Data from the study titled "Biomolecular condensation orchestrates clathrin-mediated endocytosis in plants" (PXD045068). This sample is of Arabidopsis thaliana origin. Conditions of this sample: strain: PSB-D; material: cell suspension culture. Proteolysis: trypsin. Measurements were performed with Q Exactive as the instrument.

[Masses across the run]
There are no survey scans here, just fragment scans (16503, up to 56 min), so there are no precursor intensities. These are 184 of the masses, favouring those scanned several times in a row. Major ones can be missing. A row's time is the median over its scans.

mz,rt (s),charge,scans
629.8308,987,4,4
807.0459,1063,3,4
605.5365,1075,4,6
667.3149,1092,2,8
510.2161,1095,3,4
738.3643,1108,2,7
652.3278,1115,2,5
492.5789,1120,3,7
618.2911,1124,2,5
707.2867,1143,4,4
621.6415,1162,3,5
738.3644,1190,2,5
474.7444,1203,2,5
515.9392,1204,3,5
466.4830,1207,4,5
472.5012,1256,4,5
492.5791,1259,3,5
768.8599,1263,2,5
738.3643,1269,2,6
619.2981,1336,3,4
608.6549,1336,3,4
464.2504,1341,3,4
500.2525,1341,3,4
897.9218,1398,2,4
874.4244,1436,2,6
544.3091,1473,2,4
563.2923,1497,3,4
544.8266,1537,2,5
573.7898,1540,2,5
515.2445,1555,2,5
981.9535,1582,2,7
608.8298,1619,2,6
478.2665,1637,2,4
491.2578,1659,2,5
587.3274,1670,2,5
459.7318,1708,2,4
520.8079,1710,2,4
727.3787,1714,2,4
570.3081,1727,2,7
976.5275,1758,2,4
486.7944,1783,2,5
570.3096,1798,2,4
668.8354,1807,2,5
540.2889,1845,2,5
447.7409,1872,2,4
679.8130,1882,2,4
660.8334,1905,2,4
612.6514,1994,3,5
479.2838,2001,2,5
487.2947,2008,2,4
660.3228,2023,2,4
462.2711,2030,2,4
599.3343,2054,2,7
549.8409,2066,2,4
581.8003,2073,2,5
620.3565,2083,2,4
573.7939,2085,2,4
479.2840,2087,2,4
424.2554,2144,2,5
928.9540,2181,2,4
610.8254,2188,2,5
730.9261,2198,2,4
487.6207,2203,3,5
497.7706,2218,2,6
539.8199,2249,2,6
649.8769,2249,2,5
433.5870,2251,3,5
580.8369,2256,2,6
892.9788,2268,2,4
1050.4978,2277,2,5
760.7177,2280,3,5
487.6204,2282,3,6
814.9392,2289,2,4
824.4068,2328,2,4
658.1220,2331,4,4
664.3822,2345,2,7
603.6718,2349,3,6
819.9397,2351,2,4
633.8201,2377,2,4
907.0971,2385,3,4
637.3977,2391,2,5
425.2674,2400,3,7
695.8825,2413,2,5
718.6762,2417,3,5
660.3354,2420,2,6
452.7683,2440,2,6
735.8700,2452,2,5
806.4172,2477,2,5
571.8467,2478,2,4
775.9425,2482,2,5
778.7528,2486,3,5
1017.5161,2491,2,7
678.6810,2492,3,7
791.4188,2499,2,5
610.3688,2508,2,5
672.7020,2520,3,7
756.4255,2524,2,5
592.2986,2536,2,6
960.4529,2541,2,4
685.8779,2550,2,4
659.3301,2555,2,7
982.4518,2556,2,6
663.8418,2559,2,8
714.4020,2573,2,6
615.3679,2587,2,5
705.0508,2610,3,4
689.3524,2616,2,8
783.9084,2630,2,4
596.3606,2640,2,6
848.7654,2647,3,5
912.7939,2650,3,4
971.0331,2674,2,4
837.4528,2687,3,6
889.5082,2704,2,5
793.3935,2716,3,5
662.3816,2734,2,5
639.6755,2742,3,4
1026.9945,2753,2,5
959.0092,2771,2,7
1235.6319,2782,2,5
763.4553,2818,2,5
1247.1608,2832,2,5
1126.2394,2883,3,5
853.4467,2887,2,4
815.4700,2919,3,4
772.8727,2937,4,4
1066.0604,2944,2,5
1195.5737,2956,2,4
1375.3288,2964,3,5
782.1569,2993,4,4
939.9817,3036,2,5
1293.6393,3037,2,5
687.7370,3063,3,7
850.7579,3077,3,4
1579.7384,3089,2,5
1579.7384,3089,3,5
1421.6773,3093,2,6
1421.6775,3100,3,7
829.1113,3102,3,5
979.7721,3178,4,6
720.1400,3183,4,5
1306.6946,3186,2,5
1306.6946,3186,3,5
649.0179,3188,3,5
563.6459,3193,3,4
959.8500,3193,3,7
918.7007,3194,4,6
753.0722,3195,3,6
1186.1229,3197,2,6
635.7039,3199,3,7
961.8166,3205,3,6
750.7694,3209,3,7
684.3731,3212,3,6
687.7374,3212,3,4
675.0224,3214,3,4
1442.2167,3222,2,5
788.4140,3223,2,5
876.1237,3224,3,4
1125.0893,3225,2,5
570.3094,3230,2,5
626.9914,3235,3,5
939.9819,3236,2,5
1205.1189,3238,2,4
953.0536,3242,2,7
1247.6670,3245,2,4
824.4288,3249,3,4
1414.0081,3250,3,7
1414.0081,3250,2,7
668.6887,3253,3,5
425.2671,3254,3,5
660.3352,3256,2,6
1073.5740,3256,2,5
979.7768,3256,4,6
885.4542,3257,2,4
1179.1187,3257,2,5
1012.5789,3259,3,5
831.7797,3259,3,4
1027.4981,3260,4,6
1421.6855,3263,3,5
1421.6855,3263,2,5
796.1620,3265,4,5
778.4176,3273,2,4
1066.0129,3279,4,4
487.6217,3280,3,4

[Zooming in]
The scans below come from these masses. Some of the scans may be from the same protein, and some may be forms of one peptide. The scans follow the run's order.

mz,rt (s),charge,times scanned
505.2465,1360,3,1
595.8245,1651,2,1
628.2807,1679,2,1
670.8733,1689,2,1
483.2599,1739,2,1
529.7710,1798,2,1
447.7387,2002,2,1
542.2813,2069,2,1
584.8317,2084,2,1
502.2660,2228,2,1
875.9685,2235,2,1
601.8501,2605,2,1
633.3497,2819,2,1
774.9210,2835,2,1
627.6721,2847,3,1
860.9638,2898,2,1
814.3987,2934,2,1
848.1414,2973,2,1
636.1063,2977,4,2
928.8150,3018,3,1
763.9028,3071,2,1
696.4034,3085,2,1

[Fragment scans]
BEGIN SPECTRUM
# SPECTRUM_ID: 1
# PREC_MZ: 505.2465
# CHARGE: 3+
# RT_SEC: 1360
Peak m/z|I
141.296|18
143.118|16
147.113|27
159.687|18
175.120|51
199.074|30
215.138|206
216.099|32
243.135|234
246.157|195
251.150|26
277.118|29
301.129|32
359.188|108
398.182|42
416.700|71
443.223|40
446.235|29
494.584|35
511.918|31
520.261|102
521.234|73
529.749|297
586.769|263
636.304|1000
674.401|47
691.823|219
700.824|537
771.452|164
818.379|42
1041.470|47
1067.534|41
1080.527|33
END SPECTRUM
Proposed peptide: IEVNPEDRDAEAR, 0.99
Protein: Tubulin-folding cofactor D (TFCD, Q8L5R3)
Identified fragments: y1+ 175.120 | y2+ 246.157 | y4+ 446.235 | y6++ 359.188 | y7++ 416.700 | y9++ 529.749 | y10++ 586.769 | y11++ 636.304 | y12++ 700.824 | b2+ 243.135 | y9-NH3+ 1041.470 | y9-NH3++ 521.234 | y12-H2O++ 691.823 | a2+ 215.138

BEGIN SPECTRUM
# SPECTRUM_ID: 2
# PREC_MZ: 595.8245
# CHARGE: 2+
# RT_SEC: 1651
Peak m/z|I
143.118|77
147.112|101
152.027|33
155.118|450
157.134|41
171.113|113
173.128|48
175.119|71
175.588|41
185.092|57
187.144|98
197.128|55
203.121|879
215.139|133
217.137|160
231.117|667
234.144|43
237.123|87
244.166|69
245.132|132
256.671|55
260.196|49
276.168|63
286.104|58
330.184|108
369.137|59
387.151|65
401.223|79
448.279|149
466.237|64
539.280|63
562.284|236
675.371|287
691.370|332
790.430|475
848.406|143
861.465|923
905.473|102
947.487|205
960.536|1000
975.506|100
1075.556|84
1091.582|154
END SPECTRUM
Proposed peptide: VMVAVNESTLK, 0.99
Protein: UspA domain-containing protein (AN1_LOCUS22238, A0A654G180)
Identified fragments: y1+ 147.112 | y2+ 260.196 | y4+ 448.279 | y6+ 691.370 | y7+ 790.430 | y8+ 861.465 | y9+ 960.536 | y10+ 1091.582 | b2+ 231.117 | b3+ 330.184 | b4+ 401.223 | a2+ 203.121 | VA-CO internal 143.118 | VA internal 171.113 | TL-CO internal 187.144 | TL-H2O internal 197.128 | TL internal 215.139

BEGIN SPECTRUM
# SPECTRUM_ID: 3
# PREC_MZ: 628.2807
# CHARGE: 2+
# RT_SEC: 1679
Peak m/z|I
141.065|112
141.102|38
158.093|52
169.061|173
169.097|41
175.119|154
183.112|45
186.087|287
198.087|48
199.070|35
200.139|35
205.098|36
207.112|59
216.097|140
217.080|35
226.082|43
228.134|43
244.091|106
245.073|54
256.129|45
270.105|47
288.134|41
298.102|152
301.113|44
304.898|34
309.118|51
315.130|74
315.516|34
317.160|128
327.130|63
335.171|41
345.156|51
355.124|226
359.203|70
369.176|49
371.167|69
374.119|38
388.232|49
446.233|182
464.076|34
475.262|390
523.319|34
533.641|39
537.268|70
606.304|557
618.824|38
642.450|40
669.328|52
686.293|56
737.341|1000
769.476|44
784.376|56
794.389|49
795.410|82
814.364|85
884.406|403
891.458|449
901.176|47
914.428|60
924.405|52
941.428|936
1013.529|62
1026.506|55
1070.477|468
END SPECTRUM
Proposed peptide: ANEGFMMSNVR, 0.99
Protein: Protein MEI2-like 4 (ML4, Q9LYN7)
Identified fragments: y1+ 175.119 | y3+ 388.232 | y4+ 475.262 | y5+ 606.304 | y6+ 737.341 | y6++ 369.176 | y7+ 884.406 | y8+ 941.428 | y9+ 1070.477 | b2+ 186.087 | b3+ 315.130 | y8-NH3+ 924.405 | b2-NH3+ 169.061 | b3-NH3+ 298.102 | b4-NH3+ 355.124 | a2+ 158.093 | GF internal 205.098 | NE-CO internal 216.097 | NE-H2O internal 226.082 | NE internal 244.091 | NEG internal 301.113

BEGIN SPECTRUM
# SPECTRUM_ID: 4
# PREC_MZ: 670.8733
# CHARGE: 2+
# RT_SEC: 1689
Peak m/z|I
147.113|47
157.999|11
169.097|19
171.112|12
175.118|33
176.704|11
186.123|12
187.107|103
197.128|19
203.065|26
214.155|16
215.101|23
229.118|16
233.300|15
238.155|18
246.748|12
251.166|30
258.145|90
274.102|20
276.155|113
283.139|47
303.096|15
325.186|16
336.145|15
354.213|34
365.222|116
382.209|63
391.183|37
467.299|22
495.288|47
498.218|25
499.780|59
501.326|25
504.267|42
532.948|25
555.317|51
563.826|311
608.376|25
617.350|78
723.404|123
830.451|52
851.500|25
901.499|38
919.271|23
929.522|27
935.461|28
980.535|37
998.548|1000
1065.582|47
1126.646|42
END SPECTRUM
Proposed peptide: DVKPANVLLDEK, 0.99
Protein: Protein kinase and PP2C-like domain-containing protein (At2g40860/At2g40870, Q940A2)
Identified fragments: y1+ 147.113 | y2+ 276.155 | y3+ 391.183 | y4+ 504.267 | y5+ 617.350 | y7+ 830.451 | y8+ 901.499 | y9+ 998.548 | y9++ 499.780 | y10+ 1126.646 | y10++ 563.826 | b2+ 215.101 | b10+ 1065.582 | y2-H2O+ 258.145 | y9-H2O+ 980.535 | y10-NH3++ 555.317 | b3-H2O+ 325.186 | a2+ 187.107 | PA internal 169.097 | LD internal 229.118 | PAN internal 283.139 | PANV internal 382.209 | PANVL internal 495.288 | PANVLL internal 608.376

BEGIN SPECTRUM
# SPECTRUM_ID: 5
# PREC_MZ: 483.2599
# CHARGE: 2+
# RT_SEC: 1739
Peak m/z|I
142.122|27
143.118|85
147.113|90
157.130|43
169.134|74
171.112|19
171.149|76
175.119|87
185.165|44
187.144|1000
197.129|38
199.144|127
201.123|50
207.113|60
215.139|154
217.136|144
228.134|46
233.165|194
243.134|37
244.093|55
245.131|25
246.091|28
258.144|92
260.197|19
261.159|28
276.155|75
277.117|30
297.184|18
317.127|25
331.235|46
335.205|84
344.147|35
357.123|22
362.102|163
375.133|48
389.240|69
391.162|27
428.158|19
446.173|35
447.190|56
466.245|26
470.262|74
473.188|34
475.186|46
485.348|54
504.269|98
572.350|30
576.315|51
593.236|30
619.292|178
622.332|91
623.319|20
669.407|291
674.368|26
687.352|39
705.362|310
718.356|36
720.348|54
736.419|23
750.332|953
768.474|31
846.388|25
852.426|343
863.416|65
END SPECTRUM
Proposed peptide: IFENMAIK, 0.99
Protein: Nuclear pore complex protein NUP160 (NUP160, Q9C811)
Identified fragments: y1+ 147.113 | y2+ 260.197 | y3+ 331.235 | y5+ 576.315 | y6+ 705.362 | y7+ 852.426 | b2+ 261.159 | y6-H2O+ 687.352 | a2+ 233.165

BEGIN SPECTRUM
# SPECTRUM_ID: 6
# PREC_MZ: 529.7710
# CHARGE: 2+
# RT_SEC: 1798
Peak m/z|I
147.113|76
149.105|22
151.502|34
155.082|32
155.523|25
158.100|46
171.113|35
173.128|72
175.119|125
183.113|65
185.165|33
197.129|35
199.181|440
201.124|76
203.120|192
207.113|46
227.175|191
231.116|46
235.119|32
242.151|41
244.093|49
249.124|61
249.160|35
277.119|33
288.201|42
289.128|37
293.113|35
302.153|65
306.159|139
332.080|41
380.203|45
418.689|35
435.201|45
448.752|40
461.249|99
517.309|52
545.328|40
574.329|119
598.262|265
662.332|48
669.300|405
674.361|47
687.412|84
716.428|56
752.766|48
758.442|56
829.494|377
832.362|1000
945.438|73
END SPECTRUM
Proposed peptide: LLYAYEMR, 0.99
Protein: Nuclear pore complex protein NUP160 (NUP160, Q9C811)
Identified fragments: y1+ 175.119 | y2+ 306.159 | y3+ 435.201 | y4+ 598.262 | y5+ 669.300 | y6+ 832.362 | y7+ 945.438 | b2+ 227.175 | y2-NH3+ 289.128 | a2+ 199.181 | YE internal 293.113

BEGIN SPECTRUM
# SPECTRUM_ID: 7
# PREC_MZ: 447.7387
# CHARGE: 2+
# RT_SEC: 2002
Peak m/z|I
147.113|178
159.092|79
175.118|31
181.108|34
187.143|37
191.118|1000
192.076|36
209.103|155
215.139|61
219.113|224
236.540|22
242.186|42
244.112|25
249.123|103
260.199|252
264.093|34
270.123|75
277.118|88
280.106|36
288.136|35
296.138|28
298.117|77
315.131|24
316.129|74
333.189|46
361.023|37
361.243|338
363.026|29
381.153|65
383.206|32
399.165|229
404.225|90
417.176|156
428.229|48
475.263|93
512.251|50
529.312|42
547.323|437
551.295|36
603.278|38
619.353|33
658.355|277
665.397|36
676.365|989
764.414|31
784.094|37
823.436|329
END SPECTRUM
Proposed peptide: AFEWTLK, 0.99
Protein: UspA domain-containing protein (AN1_LOCUS22238, A0A654G180)
Identified fragments: y1+ 147.113 | y2+ 260.199 | y3+ 361.243 | y4+ 547.323 | y5+ 676.365 | y6+ 823.436 | b2+ 219.113 | y2-H2O+ 242.186 | y4-H2O+ 529.312 | y5-H2O+ 658.355 | a2+ 191.118 | TL-CO internal 187.143 | TL internal 215.139 | FE-CO internal 249.123 | WT-H2O internal 270.123 | FE internal 277.118 | WT internal 288.136 | EW-H2O internal 298.117 | EW internal 316.129 | EWT-H2O internal 399.165 | EWT internal 417.176 | imm. W 159.092

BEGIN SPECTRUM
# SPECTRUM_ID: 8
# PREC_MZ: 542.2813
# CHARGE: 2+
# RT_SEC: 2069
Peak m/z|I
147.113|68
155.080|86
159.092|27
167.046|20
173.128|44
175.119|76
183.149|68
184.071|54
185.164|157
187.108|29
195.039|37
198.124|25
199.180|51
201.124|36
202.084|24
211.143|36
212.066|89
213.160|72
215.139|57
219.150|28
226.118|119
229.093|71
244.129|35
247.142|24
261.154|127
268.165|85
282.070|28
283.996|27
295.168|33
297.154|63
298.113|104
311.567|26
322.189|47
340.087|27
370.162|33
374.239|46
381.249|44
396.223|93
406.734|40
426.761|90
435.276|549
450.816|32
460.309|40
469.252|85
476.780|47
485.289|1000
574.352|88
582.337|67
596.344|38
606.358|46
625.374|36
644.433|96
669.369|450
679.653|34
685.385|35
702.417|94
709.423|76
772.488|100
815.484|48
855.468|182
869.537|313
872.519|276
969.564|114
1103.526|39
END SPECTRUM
Proposed peptide: NNSVSLFFR, 0.99
Protein: Nuclear pore complex protein NUP160 (NUP160, Q9C811)
Identified fragments: y1+ 175.119 | y2+ 322.189 | y3+ 469.252 | y4+ 582.337 | y5+ 669.369 | y7+ 855.468 | b2+ 229.093 | b2-NH3+ 212.066 | b3-H2O+ 298.113
Apparently also in the isolation window: VLPQALTLVK, charge 2, m/z 541.35; its peaks: y1+ 147.113 | b2+ 213.160 | y4+ 460.309 | y6+ 644.433 | y7+ 772.488 | y8+ 869.537

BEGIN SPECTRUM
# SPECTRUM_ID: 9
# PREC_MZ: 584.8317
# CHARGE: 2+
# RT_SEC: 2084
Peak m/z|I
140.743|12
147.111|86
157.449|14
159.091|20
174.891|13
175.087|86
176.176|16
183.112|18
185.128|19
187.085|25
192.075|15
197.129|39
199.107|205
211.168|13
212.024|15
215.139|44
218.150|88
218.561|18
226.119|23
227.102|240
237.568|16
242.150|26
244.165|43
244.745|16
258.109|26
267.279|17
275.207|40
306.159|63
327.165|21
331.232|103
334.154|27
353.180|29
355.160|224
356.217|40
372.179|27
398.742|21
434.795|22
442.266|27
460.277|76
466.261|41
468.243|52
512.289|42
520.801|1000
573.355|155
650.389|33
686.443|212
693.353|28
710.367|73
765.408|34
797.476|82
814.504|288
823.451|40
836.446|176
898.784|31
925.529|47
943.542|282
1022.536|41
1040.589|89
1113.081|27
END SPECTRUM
Proposed peptide: GAPEQILELAK, 0.99
Protein: ATPase 2, plasma membrane-type (AHA2, P19456)
Identified fragments: y1+ 147.111 | y2+ 218.150 | y3+ 331.232 | y4+ 460.277 | y5+ 573.355 | y6+ 686.443 | y7+ 814.504 | y8+ 943.542 | y9+ 1040.589 | y9++ 520.801 | b3+ 226.119 | b4+ 355.160 | b10+ 1022.536 | y4-H2O+ 442.266 | y7-NH3+ 797.476 | y7-H2O++ 398.742 | y8-H2O+ 925.529 | y9-NH3++ 512.289 | a4+ 327.165 | LA internal 185.128 | PE-CO internal 199.107 | PE internal 227.102 | QI internal 242.150 | EQ internal 258.109 | ILE internal 356.217 | PEQI internal 468.243 | PEQILE internal 710.367

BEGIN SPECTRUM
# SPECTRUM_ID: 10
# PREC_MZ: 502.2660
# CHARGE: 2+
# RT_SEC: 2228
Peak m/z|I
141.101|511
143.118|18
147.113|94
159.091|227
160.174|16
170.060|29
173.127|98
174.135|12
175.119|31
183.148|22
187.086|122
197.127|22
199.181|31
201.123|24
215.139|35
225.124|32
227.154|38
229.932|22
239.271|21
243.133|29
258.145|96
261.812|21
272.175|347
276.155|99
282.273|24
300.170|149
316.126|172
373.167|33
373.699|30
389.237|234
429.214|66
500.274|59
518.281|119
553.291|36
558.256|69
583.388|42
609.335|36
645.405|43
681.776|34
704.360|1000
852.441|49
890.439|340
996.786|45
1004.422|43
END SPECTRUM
Proposed peptide: LWWELEK, 0.99
Protein: Nuclear pore complex protein NUP160 (NUP160, Q9C811)
Identified fragments: y1+ 147.113 | y2+ 276.155 | y3+ 389.237 | y4+ 518.281 | y5+ 704.360 | y6+ 890.439 | b2+ 300.170 | y2-H2O+ 258.145 | y4-H2O+ 500.274 | a2+ 272.175 | EL-CO internal 215.139 | EL-H2O internal 225.124 | EL internal 243.133 | WE internal 316.126 | WW internal 373.167 | WEL internal 429.214 | WELE internal 558.256 | imm. W 159.091

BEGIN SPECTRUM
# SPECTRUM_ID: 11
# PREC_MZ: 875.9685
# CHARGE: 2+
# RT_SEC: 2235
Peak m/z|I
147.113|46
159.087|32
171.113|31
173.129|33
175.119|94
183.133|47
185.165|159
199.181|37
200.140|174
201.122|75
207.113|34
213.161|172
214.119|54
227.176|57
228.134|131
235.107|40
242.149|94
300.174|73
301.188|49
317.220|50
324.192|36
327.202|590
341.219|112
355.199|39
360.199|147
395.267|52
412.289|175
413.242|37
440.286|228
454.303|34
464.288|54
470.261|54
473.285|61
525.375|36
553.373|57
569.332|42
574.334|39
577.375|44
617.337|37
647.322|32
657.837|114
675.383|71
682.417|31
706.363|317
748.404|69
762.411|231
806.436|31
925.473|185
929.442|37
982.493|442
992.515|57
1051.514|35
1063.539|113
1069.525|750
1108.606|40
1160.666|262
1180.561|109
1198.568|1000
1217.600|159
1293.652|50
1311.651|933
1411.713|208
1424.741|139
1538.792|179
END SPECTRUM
Proposed peptide: LVNILESGYSTTIGQR, 0.99
Protein: Nuclear pore complex protein NUP160 (NUP160, Q9C811)
Identified fragments: y1+ 175.119 | y3+ 360.199 | y4+ 473.285 | y5+ 574.334 | y6+ 675.383 | y7+ 762.411 | y8+ 925.473 | y9+ 982.493 | y10+ 1069.525 | y11+ 1198.568 | y12+ 1311.651 | y13+ 1424.741 | y14+ 1538.792 | b2+ 213.161 | b3+ 327.202 | b4+ 440.286 | b5+ 553.373 | b6+ 682.417 | y10-H2O+ 1051.514 | y11-H2O+ 1180.561 | y12-H2O+ 1293.652 | y12-H2O++ 647.322 | a2+ 185.165 | a4+ 412.289 | a5+ 525.375 | IG internal 171.113 | IL-CO internal 199.181 | NI-CO internal 200.140 | VN internal 214.119 | IL internal 227.176 | NI internal 228.134 | NIL internal 341.219 | NILE internal 470.261

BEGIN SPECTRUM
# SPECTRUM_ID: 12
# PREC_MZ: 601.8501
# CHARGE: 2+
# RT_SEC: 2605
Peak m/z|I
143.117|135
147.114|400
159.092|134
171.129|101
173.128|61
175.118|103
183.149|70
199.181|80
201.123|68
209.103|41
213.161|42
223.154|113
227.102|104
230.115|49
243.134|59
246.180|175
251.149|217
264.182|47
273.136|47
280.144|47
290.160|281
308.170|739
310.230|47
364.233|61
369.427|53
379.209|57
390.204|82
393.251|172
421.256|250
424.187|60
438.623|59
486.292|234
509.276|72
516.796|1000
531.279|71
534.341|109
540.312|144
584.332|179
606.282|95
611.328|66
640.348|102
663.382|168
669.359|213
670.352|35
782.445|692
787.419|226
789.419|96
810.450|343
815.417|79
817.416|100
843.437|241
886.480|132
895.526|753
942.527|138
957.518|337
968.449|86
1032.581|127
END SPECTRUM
Proposed peptide: GLHLLEFFVK, 0.99
Protein: UspA domain-containing protein (AN1_LOCUS22238, A0A654G180)
Identified fragments: y1+ 147.114 | y2+ 246.180 | y3+ 393.251 | y4+ 540.312 | y5+ 669.359 | y6+ 782.445 | y7+ 895.526 | y8+ 1032.581 | y8++ 516.796 | b3+ 308.170 | b4+ 421.256 | b5+ 534.341 | b6+ 663.382 | b7+ 810.450 | b8+ 957.518 | b3-H2O+ 290.160 | a2+ 143.117 | LH-CO internal 223.154 | LE internal 243.134 | LH internal 251.149 | LHL internal 364.233 | LEF internal 390.204 | EFF internal 424.187

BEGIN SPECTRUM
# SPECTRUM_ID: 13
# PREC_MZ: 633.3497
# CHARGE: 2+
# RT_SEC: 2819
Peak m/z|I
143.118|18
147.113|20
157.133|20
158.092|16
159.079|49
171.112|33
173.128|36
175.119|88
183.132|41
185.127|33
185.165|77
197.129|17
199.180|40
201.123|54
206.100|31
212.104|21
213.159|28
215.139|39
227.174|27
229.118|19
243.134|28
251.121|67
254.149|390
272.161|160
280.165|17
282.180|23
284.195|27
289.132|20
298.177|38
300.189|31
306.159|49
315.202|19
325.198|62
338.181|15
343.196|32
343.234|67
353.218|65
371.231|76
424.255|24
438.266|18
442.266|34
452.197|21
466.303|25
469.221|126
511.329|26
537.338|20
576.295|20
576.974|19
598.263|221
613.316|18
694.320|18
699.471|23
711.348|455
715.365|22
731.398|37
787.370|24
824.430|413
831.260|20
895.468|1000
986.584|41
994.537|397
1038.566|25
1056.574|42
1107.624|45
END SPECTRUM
Proposed peptide: ASLVALLEYMR, 0.99
Protein: Tubulin-folding cofactor D (TFCD, Q8L5R3)
Identified fragments: y1+ 175.119 | y2+ 306.159 | y3+ 469.221 | y4+ 598.263 | y5+ 711.348 | y6+ 824.430 | y7+ 895.468 | y8+ 994.537 | y9+ 1107.624 | b2+ 159.079 | b3+ 272.161 | b4+ 371.231 | b5+ 442.266 | y1-NH3+ 158.092 | y2-NH3+ 289.132 | y3-NH3+ 452.197 | y5-NH3+ 694.320 | b3-H2O+ 254.149 | b4-H2O+ 353.218 | b5-H2O+ 424.255 | b6-H2O+ 537.338 | a4+ 343.234 | VA-CO internal 143.118 | AL-CO internal 157.133 | VA internal 171.112 | SL-CO internal 173.128 | AL internal 185.127 | LV-CO internal 185.165 | LL-CO internal 199.180 | SL internal 201.123 | LV internal 213.159 | LE-CO internal 215.139 | LL internal 227.174 | LE internal 243.134 | SLV-H2O internal 282.180 | LVA internal 284.195 | SLV internal 300.189

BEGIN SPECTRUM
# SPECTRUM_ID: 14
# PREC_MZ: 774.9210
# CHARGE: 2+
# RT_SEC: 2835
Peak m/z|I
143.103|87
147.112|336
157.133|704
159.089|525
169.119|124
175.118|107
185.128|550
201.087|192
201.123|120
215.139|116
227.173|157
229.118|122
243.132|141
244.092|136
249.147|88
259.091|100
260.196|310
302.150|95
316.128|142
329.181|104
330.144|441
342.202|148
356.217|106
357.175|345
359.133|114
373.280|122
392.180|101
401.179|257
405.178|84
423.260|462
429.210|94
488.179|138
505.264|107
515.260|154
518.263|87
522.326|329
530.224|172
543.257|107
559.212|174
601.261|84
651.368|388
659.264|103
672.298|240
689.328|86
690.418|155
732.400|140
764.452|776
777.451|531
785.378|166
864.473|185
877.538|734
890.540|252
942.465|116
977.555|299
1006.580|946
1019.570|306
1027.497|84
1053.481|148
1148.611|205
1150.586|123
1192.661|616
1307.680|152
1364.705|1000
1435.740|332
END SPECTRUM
Proposed peptide: LAGDWEILEVYLK, 0.99
Protein: Nuclear pore complex protein NUP160 (NUP160, Q9C811)
Identified fragments: y1+ 147.112 | y2+ 260.196 | y3+ 423.260 | y4+ 522.326 | y5+ 651.368 | y6+ 764.452 | y7+ 877.538 | y8+ 1006.580 | y9+ 1192.661 | y10+ 1307.680 | y11+ 1364.705 | y12+ 1435.740 | b2+ 185.128 | b4+ 357.175 | b5+ 543.257 | b6+ 672.298 | b7+ 785.378 | b9+ 1027.497 | a2+ 157.133 | a4+ 329.181 | a5+ 515.260 | EV-CO internal 201.123 | EI-CO internal 215.139 | IL internal 227.173 | EV internal 229.118 | EI internal 243.132 | AGD internal 244.092 | WE internal 316.128 | LEV internal 342.202 | EIL internal 356.217 | GDW internal 359.133 | EVY internal 392.180 | WEI internal 429.210 | GDWE internal 488.179 | LEVY internal 505.264 | imm. W 159.089

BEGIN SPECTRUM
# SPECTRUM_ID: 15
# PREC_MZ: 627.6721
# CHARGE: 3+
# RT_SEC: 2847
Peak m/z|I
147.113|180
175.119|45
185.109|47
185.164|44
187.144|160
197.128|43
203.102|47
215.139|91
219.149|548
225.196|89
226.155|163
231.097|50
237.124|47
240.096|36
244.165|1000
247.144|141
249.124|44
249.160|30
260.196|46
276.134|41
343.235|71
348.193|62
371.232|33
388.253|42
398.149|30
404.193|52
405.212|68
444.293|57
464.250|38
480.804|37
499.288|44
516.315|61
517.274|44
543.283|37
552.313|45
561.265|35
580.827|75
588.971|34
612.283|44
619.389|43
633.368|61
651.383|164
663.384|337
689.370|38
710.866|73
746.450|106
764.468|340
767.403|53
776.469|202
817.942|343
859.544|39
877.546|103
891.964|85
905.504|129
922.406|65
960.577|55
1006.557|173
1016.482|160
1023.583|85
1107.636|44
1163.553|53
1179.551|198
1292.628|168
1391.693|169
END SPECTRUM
Proposed peptide: VFTIMEHYLQYLVPK, 0.99
Protein: Nuclear pore complex protein NUP160 (NUP160, Q9C811)
Identified fragments: y1+ 147.113 | y2+ 244.165 | y3+ 343.235 | y5+ 619.389 | y8+ 1023.583 | y9++ 580.827 | y11++ 710.866 | y12++ 767.403 | y13++ 817.942 | b2+ 247.144 | b3+ 348.193 | y2-H2O+ 226.155 | y8-NH3+ 1006.557 | a2+ 219.149 | TI-CO internal 187.144 | VP internal 197.128 | TI internal 215.139 | FT internal 249.124 | MEH internal 398.149 | YLQ internal 405.212
Apparently also in the isolation window: VLSHTLLITELFQQLK, charge 3, m/z 628.37; its peaks: y2+ 260.196 | y3+ 388.253 | y4+ 516.315 | b6+ 651.383 | y5+ 663.384 | b7+ 764.468 | y6+ 776.469 | b8+ 877.546 | y7+ 905.504 | b10+ 1107.636

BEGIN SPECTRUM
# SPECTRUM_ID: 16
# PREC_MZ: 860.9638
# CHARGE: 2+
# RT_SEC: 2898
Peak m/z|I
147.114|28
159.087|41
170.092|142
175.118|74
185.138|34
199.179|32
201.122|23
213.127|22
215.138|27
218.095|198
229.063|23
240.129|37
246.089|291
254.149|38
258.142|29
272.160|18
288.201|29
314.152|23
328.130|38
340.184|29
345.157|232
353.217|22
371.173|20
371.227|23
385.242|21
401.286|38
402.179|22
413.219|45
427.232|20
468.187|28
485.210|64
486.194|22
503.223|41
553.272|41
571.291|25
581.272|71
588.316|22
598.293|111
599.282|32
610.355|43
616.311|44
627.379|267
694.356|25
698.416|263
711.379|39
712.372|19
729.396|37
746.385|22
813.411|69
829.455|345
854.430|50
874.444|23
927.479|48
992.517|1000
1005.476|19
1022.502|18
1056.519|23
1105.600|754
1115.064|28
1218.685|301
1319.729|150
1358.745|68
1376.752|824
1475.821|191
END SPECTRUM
Proposed peptide: NMVGTLIYMAPEILR, 0.90
Protein: Protein kinase and PP2C-like domain-containing protein (At2g40860/At2g40870, Q940A2)
Identified fragments: y1+ 175.118 | y2+ 288.201 | y3+ 401.286 | y5+ 627.379 | y6+ 698.416 | y7+ 829.455 | y8+ 992.517 | y9+ 1105.600 | y10+ 1218.685 | y11+ 1319.729 | y12+ 1376.752 | y13+ 1475.821 | b2+ 246.089 | b3+ 345.157 | b4+ 402.179 | b5+ 503.223 | b6+ 616.311 | b7+ 729.396 | y5-NH3+ 610.355 | y12-H2O+ 1358.745 | b2-NH3+ 229.063 | b3-NH3+ 328.130 | b5-H2O+ 485.210 | b5-NH3+ 486.194 | b6-H2O+ 598.293 | b6-NH3+ 599.282 | b7-H2O+ 711.379 | b7-NH3+ 712.372 | b8-H2O+ 874.444 | b9-H2O+ 1005.476 | a2+ 218.095 | a6+ 588.316 | TL internal 215.138 | GTL-H2O internal 254.149 | VGT internal 258.142 | GTL internal 272.160 | PEI internal 340.184 | VGTL internal 371.227 | GTLI internal 385.242

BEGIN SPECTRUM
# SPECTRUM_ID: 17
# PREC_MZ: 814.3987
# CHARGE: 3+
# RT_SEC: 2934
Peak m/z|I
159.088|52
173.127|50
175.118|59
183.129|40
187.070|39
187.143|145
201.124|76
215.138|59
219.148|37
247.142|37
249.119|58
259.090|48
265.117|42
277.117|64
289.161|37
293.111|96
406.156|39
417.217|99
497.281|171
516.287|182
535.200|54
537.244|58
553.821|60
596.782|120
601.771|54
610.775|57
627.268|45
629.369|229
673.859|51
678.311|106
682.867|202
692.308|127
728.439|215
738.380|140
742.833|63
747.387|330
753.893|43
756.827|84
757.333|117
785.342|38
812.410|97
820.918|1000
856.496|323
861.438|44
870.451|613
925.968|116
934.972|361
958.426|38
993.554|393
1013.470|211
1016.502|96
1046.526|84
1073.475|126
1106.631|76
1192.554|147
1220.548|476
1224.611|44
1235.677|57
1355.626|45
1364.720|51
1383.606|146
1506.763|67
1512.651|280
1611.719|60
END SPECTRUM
Proposed peptide: no peptide assigned

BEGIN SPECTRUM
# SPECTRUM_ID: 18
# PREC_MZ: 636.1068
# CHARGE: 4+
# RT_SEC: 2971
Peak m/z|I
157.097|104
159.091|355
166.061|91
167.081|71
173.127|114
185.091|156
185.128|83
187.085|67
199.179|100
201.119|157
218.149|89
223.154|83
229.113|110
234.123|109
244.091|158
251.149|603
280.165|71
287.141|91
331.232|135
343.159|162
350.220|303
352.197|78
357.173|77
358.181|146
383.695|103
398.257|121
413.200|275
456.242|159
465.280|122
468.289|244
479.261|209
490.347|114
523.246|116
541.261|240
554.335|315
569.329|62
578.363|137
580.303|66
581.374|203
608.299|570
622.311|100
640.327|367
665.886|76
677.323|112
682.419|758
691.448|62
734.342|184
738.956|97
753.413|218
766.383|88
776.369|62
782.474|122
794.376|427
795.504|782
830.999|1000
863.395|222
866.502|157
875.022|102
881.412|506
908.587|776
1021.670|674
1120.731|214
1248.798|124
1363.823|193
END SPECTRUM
Proposed peptide: LHVEEWSPSIDQVLLITLHLAK, 0.99
Protein: Protein kinase and PP2C-like domain-containing protein (At2g40860/At2g40870, Q940A2)
Identified fragments: y2+ 218.149 | y3+ 331.232 | y4+ 468.289 | y5+ 581.374 | y6+ 682.419 | y7+ 795.504 | y7++ 398.257 | y8+ 908.587 | y9+ 1021.670 | y10+ 1120.731 | y11+ 1248.798 | y12+ 1363.823 | y13++ 738.956 | y14++ 782.474 | y15++ 830.999 | y15+++ 554.335 | b2+ 251.149 | b3+ 350.220 | b4+ 479.261 | b5+ 608.299 | b6+ 794.376 | b7+ 881.412 | b6-H2O+ 776.369 | b7-H2O+ 863.395 | a2+ 223.154 | a5+ 580.303 | a6+ 766.383 | SP-CO internal 157.097 | SP-H2O internal 167.081 | SP internal 185.091 | LA internal 185.128 | DQ internal 244.091 | DQV internal 343.159 | TLH internal 352.197 | IDQ internal 357.173 | PSID internal 413.200 | IDQV internal 456.242 | ITLH internal 465.280 | PSIDQ internal 541.261 | PSIDQV internal 640.327 | imm. W 159.091

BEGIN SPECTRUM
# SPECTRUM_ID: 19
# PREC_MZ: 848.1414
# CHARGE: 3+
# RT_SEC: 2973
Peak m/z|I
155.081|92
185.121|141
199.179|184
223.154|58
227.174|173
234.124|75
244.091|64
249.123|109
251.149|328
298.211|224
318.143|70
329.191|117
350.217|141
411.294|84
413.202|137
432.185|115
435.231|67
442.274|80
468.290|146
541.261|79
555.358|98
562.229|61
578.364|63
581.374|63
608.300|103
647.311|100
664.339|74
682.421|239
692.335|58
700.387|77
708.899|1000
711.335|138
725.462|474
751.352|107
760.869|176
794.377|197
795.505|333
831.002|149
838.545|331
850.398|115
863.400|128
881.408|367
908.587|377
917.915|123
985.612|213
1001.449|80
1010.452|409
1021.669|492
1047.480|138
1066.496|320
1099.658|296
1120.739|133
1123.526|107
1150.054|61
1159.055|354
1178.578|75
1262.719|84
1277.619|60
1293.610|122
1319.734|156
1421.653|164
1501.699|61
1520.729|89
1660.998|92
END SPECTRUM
Proposed peptide: LHVEEWSPSIDQVLLITLHLAK picked at isotope +1, 0.99
Protein: Protein kinase and PP2C-like domain-containing protein (At2g40860/At2g40870, Q940A2)
Identified fragments: y4+ 468.290 | y5+ 581.374 | y6+ 682.421 | y7+ 795.505 | y8+ 908.587 | y9+ 1021.669 | y10+ 1120.739 | y15+ 1660.998 | y15++ 831.002 | b2+ 251.149 | b3+ 350.217 | b5+ 608.300 | b6+ 794.377 | b7+ 881.408 | b10+ 1178.578 | b11+ 1293.610 | b11++ 647.311 | b12+ 1421.653 | b12++ 711.335 | b13+ 1520.729 | b13++ 760.869 | b7-H2O+ 863.400 | b9-H2O+ 1047.480 | a2+ 223.154 | PSID internal 413.202 | PSIDQ internal 541.261

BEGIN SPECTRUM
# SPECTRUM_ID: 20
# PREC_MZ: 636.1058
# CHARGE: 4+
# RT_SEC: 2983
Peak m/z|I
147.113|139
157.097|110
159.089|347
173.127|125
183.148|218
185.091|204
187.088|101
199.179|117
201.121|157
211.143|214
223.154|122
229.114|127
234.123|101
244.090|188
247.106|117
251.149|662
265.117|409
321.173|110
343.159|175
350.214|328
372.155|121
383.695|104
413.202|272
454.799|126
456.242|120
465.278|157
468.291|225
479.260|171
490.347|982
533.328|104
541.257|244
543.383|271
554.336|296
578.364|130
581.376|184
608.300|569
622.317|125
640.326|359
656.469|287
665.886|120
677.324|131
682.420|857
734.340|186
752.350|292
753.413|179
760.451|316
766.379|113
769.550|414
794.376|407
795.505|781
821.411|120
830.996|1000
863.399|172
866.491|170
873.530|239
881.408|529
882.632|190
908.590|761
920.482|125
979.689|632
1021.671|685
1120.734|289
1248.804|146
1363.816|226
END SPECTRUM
The same precursor as scan 18 and at about the same time. The peaks in common include that scan's y7+, y8+, y9+, y10+, y11+, y12+, y15++ and y15+++.
Proposed peptide: LHVEEWSPSIDQVLLITLHLAK, 0.99
Protein: Protein kinase and PP2C-like domain-containing protein (At2g40860/At2g40870, Q940A2)
Identified fragments: y1+ 147.113 | y4+ 468.291 | y5+ 581.376 | y6+ 682.420 | y7+ 795.505 | y8+ 908.590 | y8++ 454.799 | y9+ 1021.671 | y10+ 1120.734 | y11+ 1248.804 | y12+ 1363.816 | y15++ 830.996 | y15+++ 554.336 | b2+ 251.149 | b3+ 350.214 | b4+ 479.260 | b5+ 608.300 | b6+ 794.376 | b7+ 881.408 | y2-NH3+ 201.121 | b7-H2O+ 863.399 | b13-NH3++ 752.350 | a2+ 223.154 | a6+ 766.379 | SP-CO internal 157.097 | SP internal 185.091 | DQ internal 244.090 | DQV internal 343.159 | PSID internal 413.202 | IDQV internal 456.242 | ITLH internal 465.278 | PSIDQ internal 541.257 | PSIDQV internal 640.326 | imm. W 159.089

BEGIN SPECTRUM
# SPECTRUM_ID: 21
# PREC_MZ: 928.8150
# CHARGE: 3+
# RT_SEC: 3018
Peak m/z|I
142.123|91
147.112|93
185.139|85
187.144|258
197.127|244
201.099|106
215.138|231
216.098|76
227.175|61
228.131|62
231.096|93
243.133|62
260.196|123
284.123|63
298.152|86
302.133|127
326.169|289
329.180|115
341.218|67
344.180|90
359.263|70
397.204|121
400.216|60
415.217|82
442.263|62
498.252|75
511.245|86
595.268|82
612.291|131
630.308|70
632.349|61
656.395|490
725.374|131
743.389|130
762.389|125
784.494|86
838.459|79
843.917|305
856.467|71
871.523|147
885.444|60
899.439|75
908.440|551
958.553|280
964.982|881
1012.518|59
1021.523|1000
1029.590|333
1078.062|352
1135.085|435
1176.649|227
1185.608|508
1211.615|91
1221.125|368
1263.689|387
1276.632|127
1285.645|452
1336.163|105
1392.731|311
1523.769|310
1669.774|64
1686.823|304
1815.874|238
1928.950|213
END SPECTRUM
Proposed peptide: LTEATNLLLEYMESFASSKPAEVLK, 0.99
Protein: Nuclear pore complex protein NUP160 (NUP160, Q9C811)
Identified fragments: y1+ 147.112 | y2+ 260.196 | y3+ 359.263 | y6+ 656.395 | y7+ 784.494 | y8+ 871.523 | y9+ 958.553 | y10+ 1029.590 | y11+ 1176.649 | y12+ 1263.689 | y12++ 632.349 | y13+ 1392.731 | y14+ 1523.769 | y14++ 762.389 | y15+ 1686.823 | y15++ 843.917 | y16+ 1815.874 | y16++ 908.440 | y17+ 1928.950 | y17++ 964.982 | y18++ 1021.523 | y19++ 1078.062 | y20++ 1135.085 | y21++ 1185.608 | y22++ 1221.125 | y23++ 1285.645 | y24++ 1336.163 | b2+ 215.138 | b3+ 344.180 | b4+ 415.217 | b6+ 630.308 | b7+ 743.389 | b8+ 856.467 | y16-H2O++ 899.439 | y18-H2O++ 1012.518 | y23-H2O++ 1276.632 | b2-H2O+ 197.127 | b3-H2O+ 326.169 | b4-H2O+ 397.204 | b5-H2O+ 498.252 | b6-H2O+ 612.291 | b7-H2O+ 725.374 | b8-H2O+ 838.459 | a2+ 187.144 | TN internal 216.098 | LL internal 227.175 | NL internal 228.131 | TE internal 231.096 | LE internal 243.133 | TEA-H2O internal 284.123 | TEA internal 302.133 | TNL internal 329.180 | NLL internal 341.218 | ATNL internal 400.216 | TNLL internal 442.263

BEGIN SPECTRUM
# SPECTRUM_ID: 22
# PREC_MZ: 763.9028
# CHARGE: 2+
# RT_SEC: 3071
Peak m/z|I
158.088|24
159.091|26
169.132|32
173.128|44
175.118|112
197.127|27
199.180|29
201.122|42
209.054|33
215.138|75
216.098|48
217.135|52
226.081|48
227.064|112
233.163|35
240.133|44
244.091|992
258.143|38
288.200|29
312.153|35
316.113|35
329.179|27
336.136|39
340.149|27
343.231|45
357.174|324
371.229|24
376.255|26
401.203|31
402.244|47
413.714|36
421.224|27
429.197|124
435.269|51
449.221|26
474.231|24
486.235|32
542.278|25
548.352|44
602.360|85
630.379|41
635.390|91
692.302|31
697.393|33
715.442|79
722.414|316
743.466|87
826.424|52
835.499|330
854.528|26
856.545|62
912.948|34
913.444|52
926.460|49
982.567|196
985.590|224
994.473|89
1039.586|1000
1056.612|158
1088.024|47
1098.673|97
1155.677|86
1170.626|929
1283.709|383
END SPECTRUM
Proposed peptide: DQIMGFISSIFLR, 0.99
Protein: Nuclear pore complex protein NUP160 (NUP160, Q9C811)
Identified fragments: y1+ 175.118 | y2+ 288.200 | y3+ 435.269 | y4+ 548.352 | y6+ 722.414 | y7+ 835.499 | y8+ 982.567 | y9+ 1039.586 | y10+ 1170.626 | y11+ 1283.709 | b2+ 244.091 | b3+ 357.174 | b6+ 692.302 | b2-H2O+ 226.081 | b2-NH3+ 227.064 | b3-NH3+ 340.149 | a2+ 216.098 | a3+ 329.179 | IS-CO internal 173.128 | IS internal 201.122 | MGF internal 336.136 | IMGF internal 449.221

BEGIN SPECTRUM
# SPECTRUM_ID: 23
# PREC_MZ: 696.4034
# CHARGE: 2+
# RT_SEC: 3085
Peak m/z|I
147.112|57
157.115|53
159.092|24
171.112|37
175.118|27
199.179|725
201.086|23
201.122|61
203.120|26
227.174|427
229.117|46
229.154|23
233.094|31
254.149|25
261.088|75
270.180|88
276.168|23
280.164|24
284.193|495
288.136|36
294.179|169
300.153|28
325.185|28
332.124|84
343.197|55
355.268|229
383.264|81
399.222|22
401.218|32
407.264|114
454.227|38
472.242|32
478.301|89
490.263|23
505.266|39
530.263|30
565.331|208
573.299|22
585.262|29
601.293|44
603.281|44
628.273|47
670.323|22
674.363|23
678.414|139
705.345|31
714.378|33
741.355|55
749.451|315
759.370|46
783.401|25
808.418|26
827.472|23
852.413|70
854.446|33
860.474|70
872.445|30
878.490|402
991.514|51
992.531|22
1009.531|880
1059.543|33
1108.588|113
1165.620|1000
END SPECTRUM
Proposed peptide: LLGVMEALSAIFK, 0.99
Protein: Tubulin-folding cofactor D (TFCD, Q8L5R3)
Identified fragments: y1+ 147.112 | y2+ 294.179 | y3+ 407.264 | y4+ 478.301 | y5+ 565.331 | y6+ 678.414 | y7+ 749.451 | y8+ 878.490 | y9+ 1009.531 | y9++ 505.266 | y10+ 1108.588 | y11+ 1165.620 | b2+ 227.174 | b3+ 284.193 | b4+ 383.264 | b7+ 714.378 | b8+ 827.472 | y2-H2O+ 276.168 | y8-H2O+ 860.474 | y9-H2O+ 991.514 | a2+ 199.179 | a4+ 355.268 | LG internal 171.112 | EA internal 201.086 | LS internal 201.122 | ME-CO internal 233.094 | ME internal 261.088 | LGV internal 270.180 | GVM internal 288.136 | MEA internal 332.124 | ALSA internal 343.197 | LGVM internal 401.218

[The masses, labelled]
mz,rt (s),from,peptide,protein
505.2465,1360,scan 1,IEVNPEDRDAEAR,TFCD
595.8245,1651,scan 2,VMVAVNESTLK,UspA domain-containing protein (A0A654G180)
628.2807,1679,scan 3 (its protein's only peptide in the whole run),ANEGFMMSNVR,ML4 (rests on one peptide)
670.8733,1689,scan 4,DVKPANVLLDEK,At2g40860/At2g40870
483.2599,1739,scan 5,IFENMAIK,NUP160
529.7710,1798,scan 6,LLYAYEMR,NUP160
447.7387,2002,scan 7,AFEWTLK,UspA domain-containing protein (A0A654G180)
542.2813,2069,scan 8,NNSVSLFFR,NUP160
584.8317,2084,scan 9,GAPEQILELAK,AHA2
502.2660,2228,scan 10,LWWELEK,NUP160
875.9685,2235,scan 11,LVNILESGYSTTIGQR,NUP160
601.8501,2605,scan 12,GLHLLEFFVK,UspA domain-containing protein (A0A654G180)
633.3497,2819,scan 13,ASLVALLEYMR,TFCD
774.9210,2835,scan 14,LAGDWEILEVYLK,NUP160
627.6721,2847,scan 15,VFTIMEHYLQYLVPK,NUP160
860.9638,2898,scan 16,NMVGTLIYMAPEILR,At2g40860/At2g40870
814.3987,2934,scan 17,unassigned,-
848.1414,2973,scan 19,LHVEEWSPSIDQVLLITLHLAK picked at isotope +1,At2g40860/At2g40870
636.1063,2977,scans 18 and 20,LHVEEWSPSIDQVLLITLHLAK,At2g40860/At2g40870
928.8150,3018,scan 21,LTEATNLLLEYMESFASSKPAEVLK,NUP160
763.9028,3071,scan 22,DQIMGFISSIFLR,NUP160
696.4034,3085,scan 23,LLGVMEALSAIFK,TFCD

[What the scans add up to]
- Scans 1, 13 and 23: 3 peptides of Tubulin-folding cofactor D (TFCD, Q8L5R3). These scans cover residues 277-289, 820-832 and 1031-1041 of its 1254 residues.
- Scans 2, 7 and 12: 3 peptides of UspA domain-containing protein (AN1_LOCUS22238, A0A654G180). These scans cover residues 8-18, 30-36 and 85-94 of its 175 residues.
- Scans 4, 16, 18, 19 and 20: 3 peptides of Protein kinase and PP2C-like domain-containing protein (At2g40860/At2g40870, Q940A2). These scans cover residues 114-135, 149-160 and 199-213 of its 658 residues.
- Scans 5, 6, 8, 10, 11, 14, 15, 21 and 22: 9 peptides of Nuclear pore complex protein NUP160 (NUP160, Q9C811). These scans cover residues 410-422, 515-523, 597-612, 657-671, 1113-1120, 1284-1291, 1329-1341, 1406-1430 and 1447-1453 of its 1495 residues.